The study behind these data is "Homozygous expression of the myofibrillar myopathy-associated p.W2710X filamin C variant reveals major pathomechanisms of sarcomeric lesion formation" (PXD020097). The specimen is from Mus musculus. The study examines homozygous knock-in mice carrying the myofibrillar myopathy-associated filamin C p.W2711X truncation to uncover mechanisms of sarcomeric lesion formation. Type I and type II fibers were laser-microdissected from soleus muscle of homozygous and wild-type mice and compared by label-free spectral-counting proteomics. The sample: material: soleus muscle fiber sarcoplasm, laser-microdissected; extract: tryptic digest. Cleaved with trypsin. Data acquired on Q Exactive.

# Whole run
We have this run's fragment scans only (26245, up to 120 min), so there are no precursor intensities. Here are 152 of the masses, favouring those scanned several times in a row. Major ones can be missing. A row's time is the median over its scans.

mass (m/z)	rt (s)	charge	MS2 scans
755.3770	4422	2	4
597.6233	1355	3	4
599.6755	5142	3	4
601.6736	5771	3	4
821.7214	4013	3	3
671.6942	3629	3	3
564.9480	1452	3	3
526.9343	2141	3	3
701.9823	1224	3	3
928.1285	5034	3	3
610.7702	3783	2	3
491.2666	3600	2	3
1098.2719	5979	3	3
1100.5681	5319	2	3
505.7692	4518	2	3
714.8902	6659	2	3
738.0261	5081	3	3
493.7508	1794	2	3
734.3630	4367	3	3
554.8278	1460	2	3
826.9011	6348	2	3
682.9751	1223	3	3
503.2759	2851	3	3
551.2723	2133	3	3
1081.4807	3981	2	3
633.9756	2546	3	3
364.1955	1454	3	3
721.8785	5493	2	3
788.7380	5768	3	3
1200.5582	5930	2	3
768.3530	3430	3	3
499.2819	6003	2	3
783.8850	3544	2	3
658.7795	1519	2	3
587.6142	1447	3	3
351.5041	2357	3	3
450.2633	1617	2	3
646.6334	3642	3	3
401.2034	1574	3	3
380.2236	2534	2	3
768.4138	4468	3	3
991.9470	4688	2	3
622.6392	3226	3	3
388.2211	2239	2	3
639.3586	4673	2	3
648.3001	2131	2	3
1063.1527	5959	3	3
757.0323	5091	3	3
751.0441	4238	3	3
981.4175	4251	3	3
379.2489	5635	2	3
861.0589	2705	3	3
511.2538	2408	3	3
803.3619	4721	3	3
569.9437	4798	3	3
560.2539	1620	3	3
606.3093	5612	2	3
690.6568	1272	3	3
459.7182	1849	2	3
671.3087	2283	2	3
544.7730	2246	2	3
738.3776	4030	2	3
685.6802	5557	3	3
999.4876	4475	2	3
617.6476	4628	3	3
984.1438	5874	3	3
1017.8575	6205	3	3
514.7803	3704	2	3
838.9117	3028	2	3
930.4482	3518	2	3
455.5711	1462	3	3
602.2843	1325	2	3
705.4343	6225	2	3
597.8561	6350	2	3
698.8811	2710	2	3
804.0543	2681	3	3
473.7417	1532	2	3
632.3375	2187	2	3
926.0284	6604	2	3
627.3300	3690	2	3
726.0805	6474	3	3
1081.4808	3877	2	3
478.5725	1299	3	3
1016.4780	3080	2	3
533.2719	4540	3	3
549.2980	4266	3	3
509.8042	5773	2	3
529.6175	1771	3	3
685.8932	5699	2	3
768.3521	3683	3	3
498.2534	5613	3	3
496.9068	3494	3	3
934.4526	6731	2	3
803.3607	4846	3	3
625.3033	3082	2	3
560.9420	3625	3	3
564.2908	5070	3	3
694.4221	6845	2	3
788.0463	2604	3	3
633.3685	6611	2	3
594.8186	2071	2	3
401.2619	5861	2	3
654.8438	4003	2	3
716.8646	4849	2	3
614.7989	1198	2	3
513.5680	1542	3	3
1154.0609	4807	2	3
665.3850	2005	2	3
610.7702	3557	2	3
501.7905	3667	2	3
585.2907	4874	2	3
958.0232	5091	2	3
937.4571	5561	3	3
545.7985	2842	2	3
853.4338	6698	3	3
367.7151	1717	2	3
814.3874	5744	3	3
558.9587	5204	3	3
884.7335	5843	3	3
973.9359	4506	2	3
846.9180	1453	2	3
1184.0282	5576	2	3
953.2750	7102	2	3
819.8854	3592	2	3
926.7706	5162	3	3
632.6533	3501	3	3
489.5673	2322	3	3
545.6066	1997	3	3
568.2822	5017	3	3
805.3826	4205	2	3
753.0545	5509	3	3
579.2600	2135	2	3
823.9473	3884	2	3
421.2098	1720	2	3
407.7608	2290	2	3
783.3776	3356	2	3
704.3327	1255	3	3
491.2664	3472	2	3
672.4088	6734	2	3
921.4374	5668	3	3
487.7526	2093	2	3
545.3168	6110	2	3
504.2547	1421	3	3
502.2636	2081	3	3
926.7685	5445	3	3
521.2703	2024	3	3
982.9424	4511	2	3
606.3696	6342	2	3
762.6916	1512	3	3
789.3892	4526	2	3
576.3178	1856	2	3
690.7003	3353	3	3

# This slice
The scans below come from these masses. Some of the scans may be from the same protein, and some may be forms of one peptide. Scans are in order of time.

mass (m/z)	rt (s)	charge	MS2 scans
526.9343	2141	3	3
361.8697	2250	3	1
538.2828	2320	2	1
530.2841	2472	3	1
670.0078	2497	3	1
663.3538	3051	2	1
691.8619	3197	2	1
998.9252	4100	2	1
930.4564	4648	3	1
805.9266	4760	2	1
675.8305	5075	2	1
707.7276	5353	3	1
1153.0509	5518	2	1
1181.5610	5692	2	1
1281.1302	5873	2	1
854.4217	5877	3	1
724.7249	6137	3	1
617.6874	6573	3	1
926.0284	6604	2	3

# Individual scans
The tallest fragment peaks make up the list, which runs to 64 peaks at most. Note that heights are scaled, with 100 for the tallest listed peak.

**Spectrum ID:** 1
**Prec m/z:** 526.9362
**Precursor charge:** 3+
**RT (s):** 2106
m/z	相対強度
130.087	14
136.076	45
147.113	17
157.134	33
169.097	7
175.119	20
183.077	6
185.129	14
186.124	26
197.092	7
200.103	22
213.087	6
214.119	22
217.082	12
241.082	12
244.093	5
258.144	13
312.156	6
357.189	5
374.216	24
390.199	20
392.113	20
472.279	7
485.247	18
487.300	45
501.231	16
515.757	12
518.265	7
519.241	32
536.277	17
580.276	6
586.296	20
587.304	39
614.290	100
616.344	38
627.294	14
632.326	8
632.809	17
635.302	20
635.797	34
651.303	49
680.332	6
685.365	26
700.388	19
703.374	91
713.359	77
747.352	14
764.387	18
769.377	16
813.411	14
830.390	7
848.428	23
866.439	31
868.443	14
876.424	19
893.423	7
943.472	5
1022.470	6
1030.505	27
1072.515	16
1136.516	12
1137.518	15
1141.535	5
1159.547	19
What each peak is: imm(Y) at 136.08, y1 at 175.12, internal QA at 200.10, internal SE at 217.08, y3 at 374.22, b4 at 485.25, y4 at 487.30, a5 at 586.30, b5 at 614.29, y5 at 616.34, y6-H2O at 685.37, y6 at 703.37, b6 at 713.36, y7-H2O at 848.43, y7 at 866.44, b7 at 876.42
Sequence: ARQEEVYSELQAR
How sure: confident, 98%
From: Plectin (Plec, Q9QXS1)

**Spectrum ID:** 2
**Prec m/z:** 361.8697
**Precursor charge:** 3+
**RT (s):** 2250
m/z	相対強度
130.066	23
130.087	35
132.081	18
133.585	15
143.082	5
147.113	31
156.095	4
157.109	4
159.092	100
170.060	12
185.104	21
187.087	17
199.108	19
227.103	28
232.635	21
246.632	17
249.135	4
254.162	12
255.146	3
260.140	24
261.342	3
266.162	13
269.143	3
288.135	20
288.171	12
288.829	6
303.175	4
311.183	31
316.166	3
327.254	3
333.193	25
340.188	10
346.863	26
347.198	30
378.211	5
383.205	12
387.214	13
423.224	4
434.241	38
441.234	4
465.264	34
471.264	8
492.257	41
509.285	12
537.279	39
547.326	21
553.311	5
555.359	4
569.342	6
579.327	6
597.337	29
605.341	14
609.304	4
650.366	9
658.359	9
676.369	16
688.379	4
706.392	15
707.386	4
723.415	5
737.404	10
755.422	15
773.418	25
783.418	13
What each peak is: y1-NH3 at 130.09, y1 at 147.11, b3²⁺ at 156.10, b5-H2O²⁺ at 260.14, b5²⁺ at 269.14, b3 at 311.18, y7-H2O²⁺ at 378.21, y7²⁺ at 387.21, a5 at 509.29, b5 at 537.28, y5 at 547.33, y6-H2O at 658.36, y6 at 676.37, y7 at 773.42
Sequence: GRPPT[Formyl]FPGVK
How sure: unlikely, 30%
From: Histone-lysine N-methyltransferase 2A (Kmt2a, P55200), if the peptide is right

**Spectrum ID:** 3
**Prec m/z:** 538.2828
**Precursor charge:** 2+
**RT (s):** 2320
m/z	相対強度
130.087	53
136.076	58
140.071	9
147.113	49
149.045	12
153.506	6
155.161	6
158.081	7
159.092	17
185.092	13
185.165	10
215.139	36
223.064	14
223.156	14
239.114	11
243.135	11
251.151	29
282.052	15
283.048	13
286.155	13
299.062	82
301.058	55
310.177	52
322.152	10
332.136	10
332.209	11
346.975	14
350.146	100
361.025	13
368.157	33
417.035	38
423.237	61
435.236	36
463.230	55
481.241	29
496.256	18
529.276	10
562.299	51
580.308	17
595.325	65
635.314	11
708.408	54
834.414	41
What each peak is: y1-NH3 at 130.09, imm(Y) at 136.08, y1 at 147.11, imm(W) at 159.09, internal HI-CO at 223.16, internal TH at 239.11, internal HI at 251.15, internal VW at 286.16, y2 at 310.18, b3-H2O at 350.15, b3 at 368.16, y6²⁺ at 423.24, b4-H2O at 463.23, b4 at 481.24, y3 at 496.26, prec-H2O²⁺ at 529.28, b5-H2O at 562.30, b5 at 580.31, y4 at 595.33, y5 at 708.41
Sequence: ETHIVWYK
How sure: confident, 99%
From: Myomesin-1 (Myom1, Q62234)

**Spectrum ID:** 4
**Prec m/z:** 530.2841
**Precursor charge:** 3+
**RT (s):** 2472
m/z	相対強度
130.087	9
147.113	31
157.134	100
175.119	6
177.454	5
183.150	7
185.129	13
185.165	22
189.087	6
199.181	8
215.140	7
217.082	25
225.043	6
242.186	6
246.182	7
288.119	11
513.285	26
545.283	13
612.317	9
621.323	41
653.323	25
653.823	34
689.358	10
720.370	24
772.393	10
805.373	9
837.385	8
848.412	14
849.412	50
What each peak is: -
Sequence: no reliable match

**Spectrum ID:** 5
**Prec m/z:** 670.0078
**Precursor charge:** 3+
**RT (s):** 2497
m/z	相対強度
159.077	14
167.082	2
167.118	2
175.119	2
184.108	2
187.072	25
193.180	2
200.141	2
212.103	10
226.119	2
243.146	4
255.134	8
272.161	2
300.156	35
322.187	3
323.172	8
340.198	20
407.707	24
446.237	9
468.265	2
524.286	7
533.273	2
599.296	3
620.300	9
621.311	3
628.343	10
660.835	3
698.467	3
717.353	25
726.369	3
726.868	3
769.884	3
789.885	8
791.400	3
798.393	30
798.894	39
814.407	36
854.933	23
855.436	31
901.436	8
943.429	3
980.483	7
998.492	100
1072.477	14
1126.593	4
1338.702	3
What each peak is: a2 at 159.08, y1 at 175.12, internal NP-CO at 184.11, b2 at 187.07, internal NP at 212.10, internal NK at 243.15, a3 at 272.16, b3 at 300.16, internal PNK at 340.20, y8²⁺ at 407.71, y4 at 446.24, internal PNKPS at 524.29, y5 at 533.27, y6 at 620.30, y13-NH3²⁺ at 660.84, y7 at 717.35, y14²⁺ at 726.37, y14²⁺ iso1 at 726.87, y15²⁺ at 769.88, y16-NH3²⁺ at 789.89, y16²⁺ at 798.39, y16²⁺ iso1 at 798.89, y8 at 814.41, y17²⁺ at 854.93, y17²⁺ iso1 at 855.44, y9 at 901.44, y10-H2O at 980.48, y10 at 998.49, y11 at 1126.59
Sequence: DALLGSNPNKPSPPSSPSSR
How sure: confident, 99%
From: Myomesin-1 (Myom1, Q62234)

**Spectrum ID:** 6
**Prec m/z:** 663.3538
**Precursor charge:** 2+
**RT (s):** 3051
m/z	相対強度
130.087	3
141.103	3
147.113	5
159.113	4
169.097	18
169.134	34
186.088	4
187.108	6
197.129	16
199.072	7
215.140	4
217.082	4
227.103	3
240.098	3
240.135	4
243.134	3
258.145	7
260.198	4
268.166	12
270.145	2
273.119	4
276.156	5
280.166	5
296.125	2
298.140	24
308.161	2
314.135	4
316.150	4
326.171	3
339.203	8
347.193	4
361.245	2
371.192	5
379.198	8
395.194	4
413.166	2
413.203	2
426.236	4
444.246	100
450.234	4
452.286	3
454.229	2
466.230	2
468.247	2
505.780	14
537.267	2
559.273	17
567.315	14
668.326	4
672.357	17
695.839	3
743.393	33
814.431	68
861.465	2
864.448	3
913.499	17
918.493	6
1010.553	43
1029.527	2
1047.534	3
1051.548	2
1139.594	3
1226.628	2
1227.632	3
What each peak is: y1-NH3 at 130.09, y1 at 147.11, a2 at 159.11, b2-H2O at 169.10, internal PV-CO at 169.13, b2 at 187.11, internal PV at 197.13, internal SE-H2O at 199.07, internal SE at 217.08, internal EP at 227.10, y2-H2O at 258.15, internal PVA at 268.17, y2 at 276.16, internal SEP-H2O at 296.13, b3-H2O at 298.14, internal EPV-H2O at 308.16, internal SEP at 314.14, b3 at 316.15, internal EPV at 326.17, internal PVAA at 339.20, y3 at 347.19, b4-H2O at 395.19, internal DPAE at 413.17, b4 at 413.20, y4-H2O at 426.24, y4 at 444.25, internal PVAAL at 452.29, y10²⁺ at 505.78, y5 at 559.27, internal PVAALD at 567.32, y6 at 672.36, y7 at 743.39, y8 at 814.43, b9-H2O at 864.45, y9 at 913.50, y10 at 1010.55, y11 at 1139.59, y12 at 1226.63, y12 iso1 at 1227.63
Sequence: VSEPVAALDPAEK
How sure: confident, 99%
From: Myomesin-1 (Myom1, Q62234)
Another precursor seems to contribute: LEQQVDDLEGSLEQEKK (3+, m/z 663.33): b2 at 243.13, b3 at 371.19, y7 at 861.47, y8 at 918.49, y9 at 1047.53

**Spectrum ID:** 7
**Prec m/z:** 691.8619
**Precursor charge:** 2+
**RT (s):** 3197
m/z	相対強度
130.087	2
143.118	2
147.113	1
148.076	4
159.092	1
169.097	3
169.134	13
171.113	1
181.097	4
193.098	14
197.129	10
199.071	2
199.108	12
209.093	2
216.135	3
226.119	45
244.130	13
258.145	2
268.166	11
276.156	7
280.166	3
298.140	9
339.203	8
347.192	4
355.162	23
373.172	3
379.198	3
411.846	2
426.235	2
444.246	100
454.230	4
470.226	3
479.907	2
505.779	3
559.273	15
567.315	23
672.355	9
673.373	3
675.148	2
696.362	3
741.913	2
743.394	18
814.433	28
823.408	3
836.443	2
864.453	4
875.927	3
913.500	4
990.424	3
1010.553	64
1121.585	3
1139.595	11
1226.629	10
Relative to scan 6, this peptide measures about 57.02 Da heavier. Recurring here: scan 6's y6, y7, y8, y9, y10, y10²⁺, y11 and y12. Shifted by that mass: scan 6's b2 to 244.13, b3 to 373.17, b4 to 470.23.
What each peak is: y1-NH3 at 130.09, internal VA-CO at 143.12, y1 at 147.11, internal PA at 169.10, internal PV-CO at 169.13, internal VA at 171.11, internal PV at 197.13, a2 at 216.14, b2-H2O at 226.12, b2 at 244.13, y2-H2O at 258.15, internal PVA at 268.17, y2 at 276.16, internal PAE at 298.14, internal PVAA at 339.20, y3 at 347.19, b3-H2O at 355.16, b3 at 373.17, y4-H2O at 426.24, y4 at 444.25, b4 at 470.23, y10²⁺ at 505.78, y5 at 559.27, internal PVAALD at 567.32, y6 at 672.36, y7 at 743.39, y8 at 814.43, y9 at 913.50, y10 at 1010.55, y11-H2O at 1121.59, y11 at 1139.60, y12 at 1226.63
Sequence: [Carbamidomethyl]-VSEPVAALDPAEK
How sure: probable, 85%
From: Myomesin-1 (Myom1, Q62234)

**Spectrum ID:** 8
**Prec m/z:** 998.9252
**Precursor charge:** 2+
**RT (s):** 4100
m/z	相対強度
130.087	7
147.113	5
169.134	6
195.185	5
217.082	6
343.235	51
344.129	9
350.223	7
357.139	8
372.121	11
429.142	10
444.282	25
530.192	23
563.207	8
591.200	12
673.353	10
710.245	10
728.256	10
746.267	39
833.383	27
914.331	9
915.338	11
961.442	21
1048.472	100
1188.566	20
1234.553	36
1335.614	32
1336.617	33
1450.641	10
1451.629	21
What each peak is: y1-NH3 at 130.09, y1 at 147.11, internal TD at 217.08, y3 at 343.24, y4 at 444.28, y6 at 673.35, y7 at 833.38, y8 at 961.44, y9 at 1048.47, y10 at 1234.55, y12 at 1450.64
Sequence: C[Carbamidomethyl]EVGTDTWSQC[Carbamidomethyl]NDTPVK
How sure: confident, 99%
From: Myomesin-1 (Myom1, Q62234)

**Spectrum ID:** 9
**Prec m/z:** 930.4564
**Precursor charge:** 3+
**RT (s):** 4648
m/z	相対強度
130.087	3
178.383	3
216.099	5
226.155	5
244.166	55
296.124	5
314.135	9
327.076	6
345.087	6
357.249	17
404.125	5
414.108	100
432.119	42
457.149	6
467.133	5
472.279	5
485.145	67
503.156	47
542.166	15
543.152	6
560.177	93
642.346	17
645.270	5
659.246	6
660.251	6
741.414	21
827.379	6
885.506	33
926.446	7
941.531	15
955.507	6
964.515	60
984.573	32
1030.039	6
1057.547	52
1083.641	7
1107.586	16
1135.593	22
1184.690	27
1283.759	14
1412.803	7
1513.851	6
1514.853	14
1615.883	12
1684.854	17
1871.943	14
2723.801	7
What each peak is: y1-NH3 at 130.09, internal SAG at 216.10, y2-H2O at 226.16, y2 at 244.17, internal EPS-H2O at 296.12, internal EPS at 314.14, b3-NH3 at 345.09, y3 at 357.25, b4-NH3 at 432.12, y4 at 472.28, b5-NH3 at 503.16, b6-NH3 at 560.18, internal PSETTE at 645.27, b7-NH3 at 659.25, y8 at 885.51, y18-H2O²⁺ at 955.51, y18²⁺ at 964.52, y9 at 984.57, y20²⁺ at 1057.55, y10 at 1083.64, y22²⁺ at 1135.59, y11 at 1184.69, y12 at 1283.76, y13 at 1412.80, y14 at 1513.85
Sequence: C[Carbamidomethyl]SNSAGVGEPSETTEVTVVGDKLDIPK
How sure: confident, 99%
From: Myomesin-1 (Myom1, Q62234)

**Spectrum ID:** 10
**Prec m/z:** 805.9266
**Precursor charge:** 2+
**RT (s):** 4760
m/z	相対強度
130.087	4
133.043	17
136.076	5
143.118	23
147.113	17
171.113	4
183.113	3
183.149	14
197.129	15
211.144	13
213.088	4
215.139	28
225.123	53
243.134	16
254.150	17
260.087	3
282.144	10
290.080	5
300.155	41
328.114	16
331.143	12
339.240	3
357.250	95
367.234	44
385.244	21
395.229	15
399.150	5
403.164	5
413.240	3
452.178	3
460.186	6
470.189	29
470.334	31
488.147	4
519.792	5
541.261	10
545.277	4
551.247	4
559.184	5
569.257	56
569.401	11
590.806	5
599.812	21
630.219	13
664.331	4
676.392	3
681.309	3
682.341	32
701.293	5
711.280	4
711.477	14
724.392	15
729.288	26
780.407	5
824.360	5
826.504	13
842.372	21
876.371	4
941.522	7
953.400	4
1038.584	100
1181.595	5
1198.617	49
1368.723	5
What each peak is: -
Sequence: unassigned

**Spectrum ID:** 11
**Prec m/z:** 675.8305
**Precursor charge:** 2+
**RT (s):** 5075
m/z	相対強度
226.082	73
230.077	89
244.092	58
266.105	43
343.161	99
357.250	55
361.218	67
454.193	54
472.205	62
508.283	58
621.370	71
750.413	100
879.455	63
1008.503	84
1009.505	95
What each peak is: b2-H2O at 226.08, b2 at 244.09, b3 at 343.16, y3 at 361.22, b4-H2O at 454.19, b4 at 472.21, y4 at 508.28, y5 at 621.37, y6 at 750.41, y7 at 879.46, y8 at 1008.50, y8 iso1 at 1009.51
Sequence: [Formyl]-SQVEEELFSVR
How sure: probable, 90%
From: Plectin (Plec, Q9QXS1)

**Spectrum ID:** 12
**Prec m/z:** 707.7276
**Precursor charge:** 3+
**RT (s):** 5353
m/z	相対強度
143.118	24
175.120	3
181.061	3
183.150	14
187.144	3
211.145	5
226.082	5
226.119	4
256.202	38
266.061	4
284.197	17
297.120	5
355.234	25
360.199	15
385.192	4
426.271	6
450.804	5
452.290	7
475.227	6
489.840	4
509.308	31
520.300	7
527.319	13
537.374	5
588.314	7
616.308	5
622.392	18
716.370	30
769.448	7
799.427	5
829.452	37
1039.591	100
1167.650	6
What each peak is: -
Sequence: unassigned

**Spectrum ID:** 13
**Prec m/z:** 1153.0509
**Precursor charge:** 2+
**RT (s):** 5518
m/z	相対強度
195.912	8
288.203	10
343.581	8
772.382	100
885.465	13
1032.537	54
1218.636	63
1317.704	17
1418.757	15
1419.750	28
What each peak is: y2 at 288.20, y6 at 772.38, y7 at 885.47, y8 at 1032.54, y10 at 1218.64, y11 at 1317.70, y12 at 1418.76
Sequence: YGSETSDFTVSVFIPEEELR
How sure: probable, 90%
From: Myomesin-1 (Myom1, Q62234)

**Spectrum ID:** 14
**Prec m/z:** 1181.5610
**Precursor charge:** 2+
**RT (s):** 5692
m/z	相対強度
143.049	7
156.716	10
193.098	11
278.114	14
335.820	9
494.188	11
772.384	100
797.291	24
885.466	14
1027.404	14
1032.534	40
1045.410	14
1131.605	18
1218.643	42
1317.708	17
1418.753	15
Compared with scan 13, the neutral mass is about 57.02 Da heavier. Shared peaks include scan 13's y6, y7, y8, y10, y11 and y12.
What each peak is: a1 at 193.10, b2 at 278.11, b4 at 494.19, y6 at 772.38, b7 at 797.29, y7 at 885.47, b9-H2O at 1027.40, y8 at 1032.53, b9 at 1045.41, y9 at 1131.61, y10 at 1218.64, y11 at 1317.71, y12 at 1418.75
Sequence: [Carbamidomethyl]-YGSETSDFTVSVFIPEEELR
How sure: likely, 70%
From: Myomesin-1 (Myom1, Q62234), if the peptide is right

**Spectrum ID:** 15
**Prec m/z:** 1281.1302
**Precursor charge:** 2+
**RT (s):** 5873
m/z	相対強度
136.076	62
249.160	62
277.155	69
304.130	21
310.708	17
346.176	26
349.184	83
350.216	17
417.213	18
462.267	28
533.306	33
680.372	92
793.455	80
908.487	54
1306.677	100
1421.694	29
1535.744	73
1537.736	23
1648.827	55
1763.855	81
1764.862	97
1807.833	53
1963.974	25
What each peak is: imm(Y) at 136.08, a2 at 249.16, b2 at 277.16, y3 at 349.18, y4 at 462.27, y5 at 533.31, y6 at 680.37, y7 at 793.46, y8 at 908.49, y12 at 1306.68, y13 at 1421.69, y14 at 1535.74, y15 at 1648.83, y16 at 1763.86, y16 iso1 at 1764.86, y18 at 1963.97
Sequence: YLYSASIDLNDGNVQDIFALSSR
How sure: confident, 99%
From: Kelch-like protein 41 (Klhl41, A2AUC9)

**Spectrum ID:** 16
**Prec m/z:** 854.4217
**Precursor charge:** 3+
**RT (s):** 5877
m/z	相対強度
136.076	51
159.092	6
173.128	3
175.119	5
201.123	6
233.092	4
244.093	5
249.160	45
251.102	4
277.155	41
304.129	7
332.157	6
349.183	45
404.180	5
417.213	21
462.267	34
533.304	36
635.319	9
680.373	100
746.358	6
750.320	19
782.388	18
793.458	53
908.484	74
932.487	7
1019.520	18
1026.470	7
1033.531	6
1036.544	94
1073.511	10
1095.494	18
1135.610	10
Same neutral mass as scan 15, in a different charge state and at about the same time. Recurring here: that scan's b2, y3, y4, y5, y6, y7 and y8.
What each peak is: imm(Y) at 136.08, internal SI-CO at 173.13, y1 at 175.12, internal SI at 201.12, internal YS-H2O at 233.09, internal QD at 244.09, a2 at 249.16, internal YS at 251.10, b2 at 277.16, y3-NH3 at 332.16, y3 at 349.18, y4 at 462.27, y5 at 533.30, y6 at 680.37, y7 at 793.46, y8 at 908.48, y9-NH3 at 1019.52, y9 at 1036.54, y10 at 1135.61
Sequence: YLYSASIDLNDGNVQDIFALSSR
How sure: probable, 90%
From: Kelch-like protein 41 (Klhl41, A2AUC9)

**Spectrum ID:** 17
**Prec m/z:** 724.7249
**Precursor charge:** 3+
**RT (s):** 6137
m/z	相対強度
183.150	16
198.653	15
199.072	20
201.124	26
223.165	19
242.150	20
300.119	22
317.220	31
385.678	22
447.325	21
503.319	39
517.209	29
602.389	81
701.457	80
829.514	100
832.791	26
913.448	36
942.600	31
What each peak is: b2-H2O at 199.07, internal LS at 201.12, internal IQ at 242.15, b3-H2O at 300.12, y3 at 317.22, y5 at 503.32, y6 at 602.39, y7 at 701.46, y8 at 829.51, y9 at 942.60
Sequence: DTTPLSVLC[Carbamidomethyl]GADIQVVSVGIK
How sure: probable, 90%
From: Collagen alpha-1(VI) chain (Col6a1, Q04857)

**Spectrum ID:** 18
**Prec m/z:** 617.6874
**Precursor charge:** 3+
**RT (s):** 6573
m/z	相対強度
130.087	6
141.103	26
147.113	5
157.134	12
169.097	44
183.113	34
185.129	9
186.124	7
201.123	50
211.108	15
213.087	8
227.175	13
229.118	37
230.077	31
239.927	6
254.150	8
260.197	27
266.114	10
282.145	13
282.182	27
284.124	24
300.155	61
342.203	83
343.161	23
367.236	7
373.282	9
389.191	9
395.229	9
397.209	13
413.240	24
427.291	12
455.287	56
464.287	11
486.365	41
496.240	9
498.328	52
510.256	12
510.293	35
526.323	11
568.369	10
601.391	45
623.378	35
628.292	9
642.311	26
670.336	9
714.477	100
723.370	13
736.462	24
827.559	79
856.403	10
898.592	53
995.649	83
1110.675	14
What each peak is: y1-NH3 at 130.09, internal PA-CO at 141.10, y1 at 147.11, internal AL-CO at 157.13, internal PA at 169.10, internal AL at 185.13, a2 at 201.12, b2-H2O at 211.11, internal DP at 213.09, internal IL at 227.18, b2 at 229.12, internal DN at 230.08, y2 at 260.20, b3-H2O at 282.15, internal PAI at 282.18, internal DPA at 284.12, b3 at 300.16, internal ILD at 342.20, internal LDN at 343.16, y3 at 373.28, b4-H2O at 395.23, internal DPAI at 397.21, b4 at 413.24, internal ILDL at 455.29, y4 at 486.37, y9²⁺ at 498.33, b5-H2O at 510.26, internal PAILD at 510.29, y5 at 601.39, internal PAILDL at 623.38, b6 at 642.31, y6 at 714.48, b7-H2O at 723.37, y7 at 827.56, b8 at 856.40, y8 at 898.59, y9 at 995.65, y10 at 1110.68
Sequence: EVALDNVDPAILDLIIK
How sure: confident, 99%
From: Kelch-like protein 41 (Klhl41, A2AUC9)

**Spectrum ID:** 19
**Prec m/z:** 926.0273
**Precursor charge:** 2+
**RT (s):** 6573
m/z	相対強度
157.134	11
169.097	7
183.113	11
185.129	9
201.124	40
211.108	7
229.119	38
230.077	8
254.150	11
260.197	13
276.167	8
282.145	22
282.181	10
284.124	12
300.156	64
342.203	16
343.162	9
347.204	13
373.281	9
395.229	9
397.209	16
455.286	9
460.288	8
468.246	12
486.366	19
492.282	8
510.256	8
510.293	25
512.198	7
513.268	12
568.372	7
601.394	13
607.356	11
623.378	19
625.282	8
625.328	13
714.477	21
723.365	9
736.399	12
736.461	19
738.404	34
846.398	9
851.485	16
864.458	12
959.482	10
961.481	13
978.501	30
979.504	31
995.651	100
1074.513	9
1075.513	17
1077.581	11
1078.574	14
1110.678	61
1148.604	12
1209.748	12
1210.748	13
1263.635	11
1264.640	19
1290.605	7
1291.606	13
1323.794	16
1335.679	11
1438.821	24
The same neutral mass as scan 18, in a different charge state and at about the same time. The peaks in common include scan 18's b3, y2, y3, y4, y5, y6, y9 and y10.
What each peak is: internal AL-CO at 157.13, internal PA at 169.10, internal AL at 185.13, a2 at 201.12, b2-H2O at 211.11, b2 at 229.12, internal DN at 230.08, y2 at 260.20, b3-H2O at 282.15, internal PAI at 282.18, internal DPA at 284.12, b3 at 300.16, internal ILD at 342.20, internal LDN at 343.16, y3 at 373.28, b4-H2O at 395.23, internal DPAI at 397.21, internal ILDL at 455.29, y4 at 486.37, b5-H2O at 510.26, internal PAILD at 510.29, y5 at 601.39, internal PAILDL at 623.38, b6-NH3 at 625.28, y6 at 714.48, b7-H2O at 723.37, y9 at 995.65, y10 at 1110.68, y11 at 1209.75, y11 iso1 at 1210.75, y12 at 1323.79, y13 at 1438.82
Sequence: EVALDNVDPAILDLIIK
How sure: confident, 99%
From: Kelch-like protein 41 (Klhl41, A2AUC9)

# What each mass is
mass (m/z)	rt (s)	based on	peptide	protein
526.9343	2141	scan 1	ARQEEVYSELQAR	Plec
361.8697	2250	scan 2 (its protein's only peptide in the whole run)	GRPPT[Formyl]FPGVK (only a guess)	Kmt2a, if the peptide is right (rests on one peptide)
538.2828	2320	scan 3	ETHIVWYK	Myom1
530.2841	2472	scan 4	no label	-
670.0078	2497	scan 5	DALLGSNPNKPSPPSSPSSR	Myom1
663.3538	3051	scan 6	VSEPVAALDPAEK	Myom1
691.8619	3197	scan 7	[Carbamidomethyl]-VSEPVAALDPAEK	Myom1
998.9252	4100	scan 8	C[Carbamidomethyl]EVGTDTWSQC[Carbamidomethyl]NDTPVK	Myom1
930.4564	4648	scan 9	C[Carbamidomethyl]SNSAGVGEPSETTEVTVVGDKLDIPK	Myom1
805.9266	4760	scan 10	no label	-
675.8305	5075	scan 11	[Formyl]-SQVEEELFSVR	Plec
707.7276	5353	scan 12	no label	-
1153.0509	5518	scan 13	YGSETSDFTVSVFIPEEELR	Myom1
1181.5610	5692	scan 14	[Carbamidomethyl]-YGSETSDFTVSVFIPEEELR (uncertain)	Myom1, if the peptide is right
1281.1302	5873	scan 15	YLYSASIDLNDGNVQDIFALSSR	Klhl41
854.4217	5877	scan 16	YLYSASIDLNDGNVQDIFALSSR	Klhl41
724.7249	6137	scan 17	DTTPLSVLC[Carbamidomethyl]GADIQVVSVGIK	Col6a1
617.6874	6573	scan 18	EVALDNVDPAILDLIIK	Klhl41
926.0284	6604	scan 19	EVALDNVDPAILDLIIK	Klhl41

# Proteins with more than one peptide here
- Scans 1 and 11: 2 peptides of Plectin (Plec, Q9QXS1). These scans cover residues 2369-2379 and 3363-3375 of its 4691 residues.
- Scans 3, 5, 6, 7, 8, 9 and 13: 6 peptides of Myomesin-1 (Myom1, Q62234). These scans cover residues 529-545, 578-590, 694-720, 852-871, 1368-1375 and 1634-1653 of its 1667 residues. Scan 14 may belong here too.
- Scans 15, 16, 18 and 19: 2 peptides of Kelch-like protein 41 (Klhl41, A2AUC9). These scans cover residues 73-112 of its 606 residues.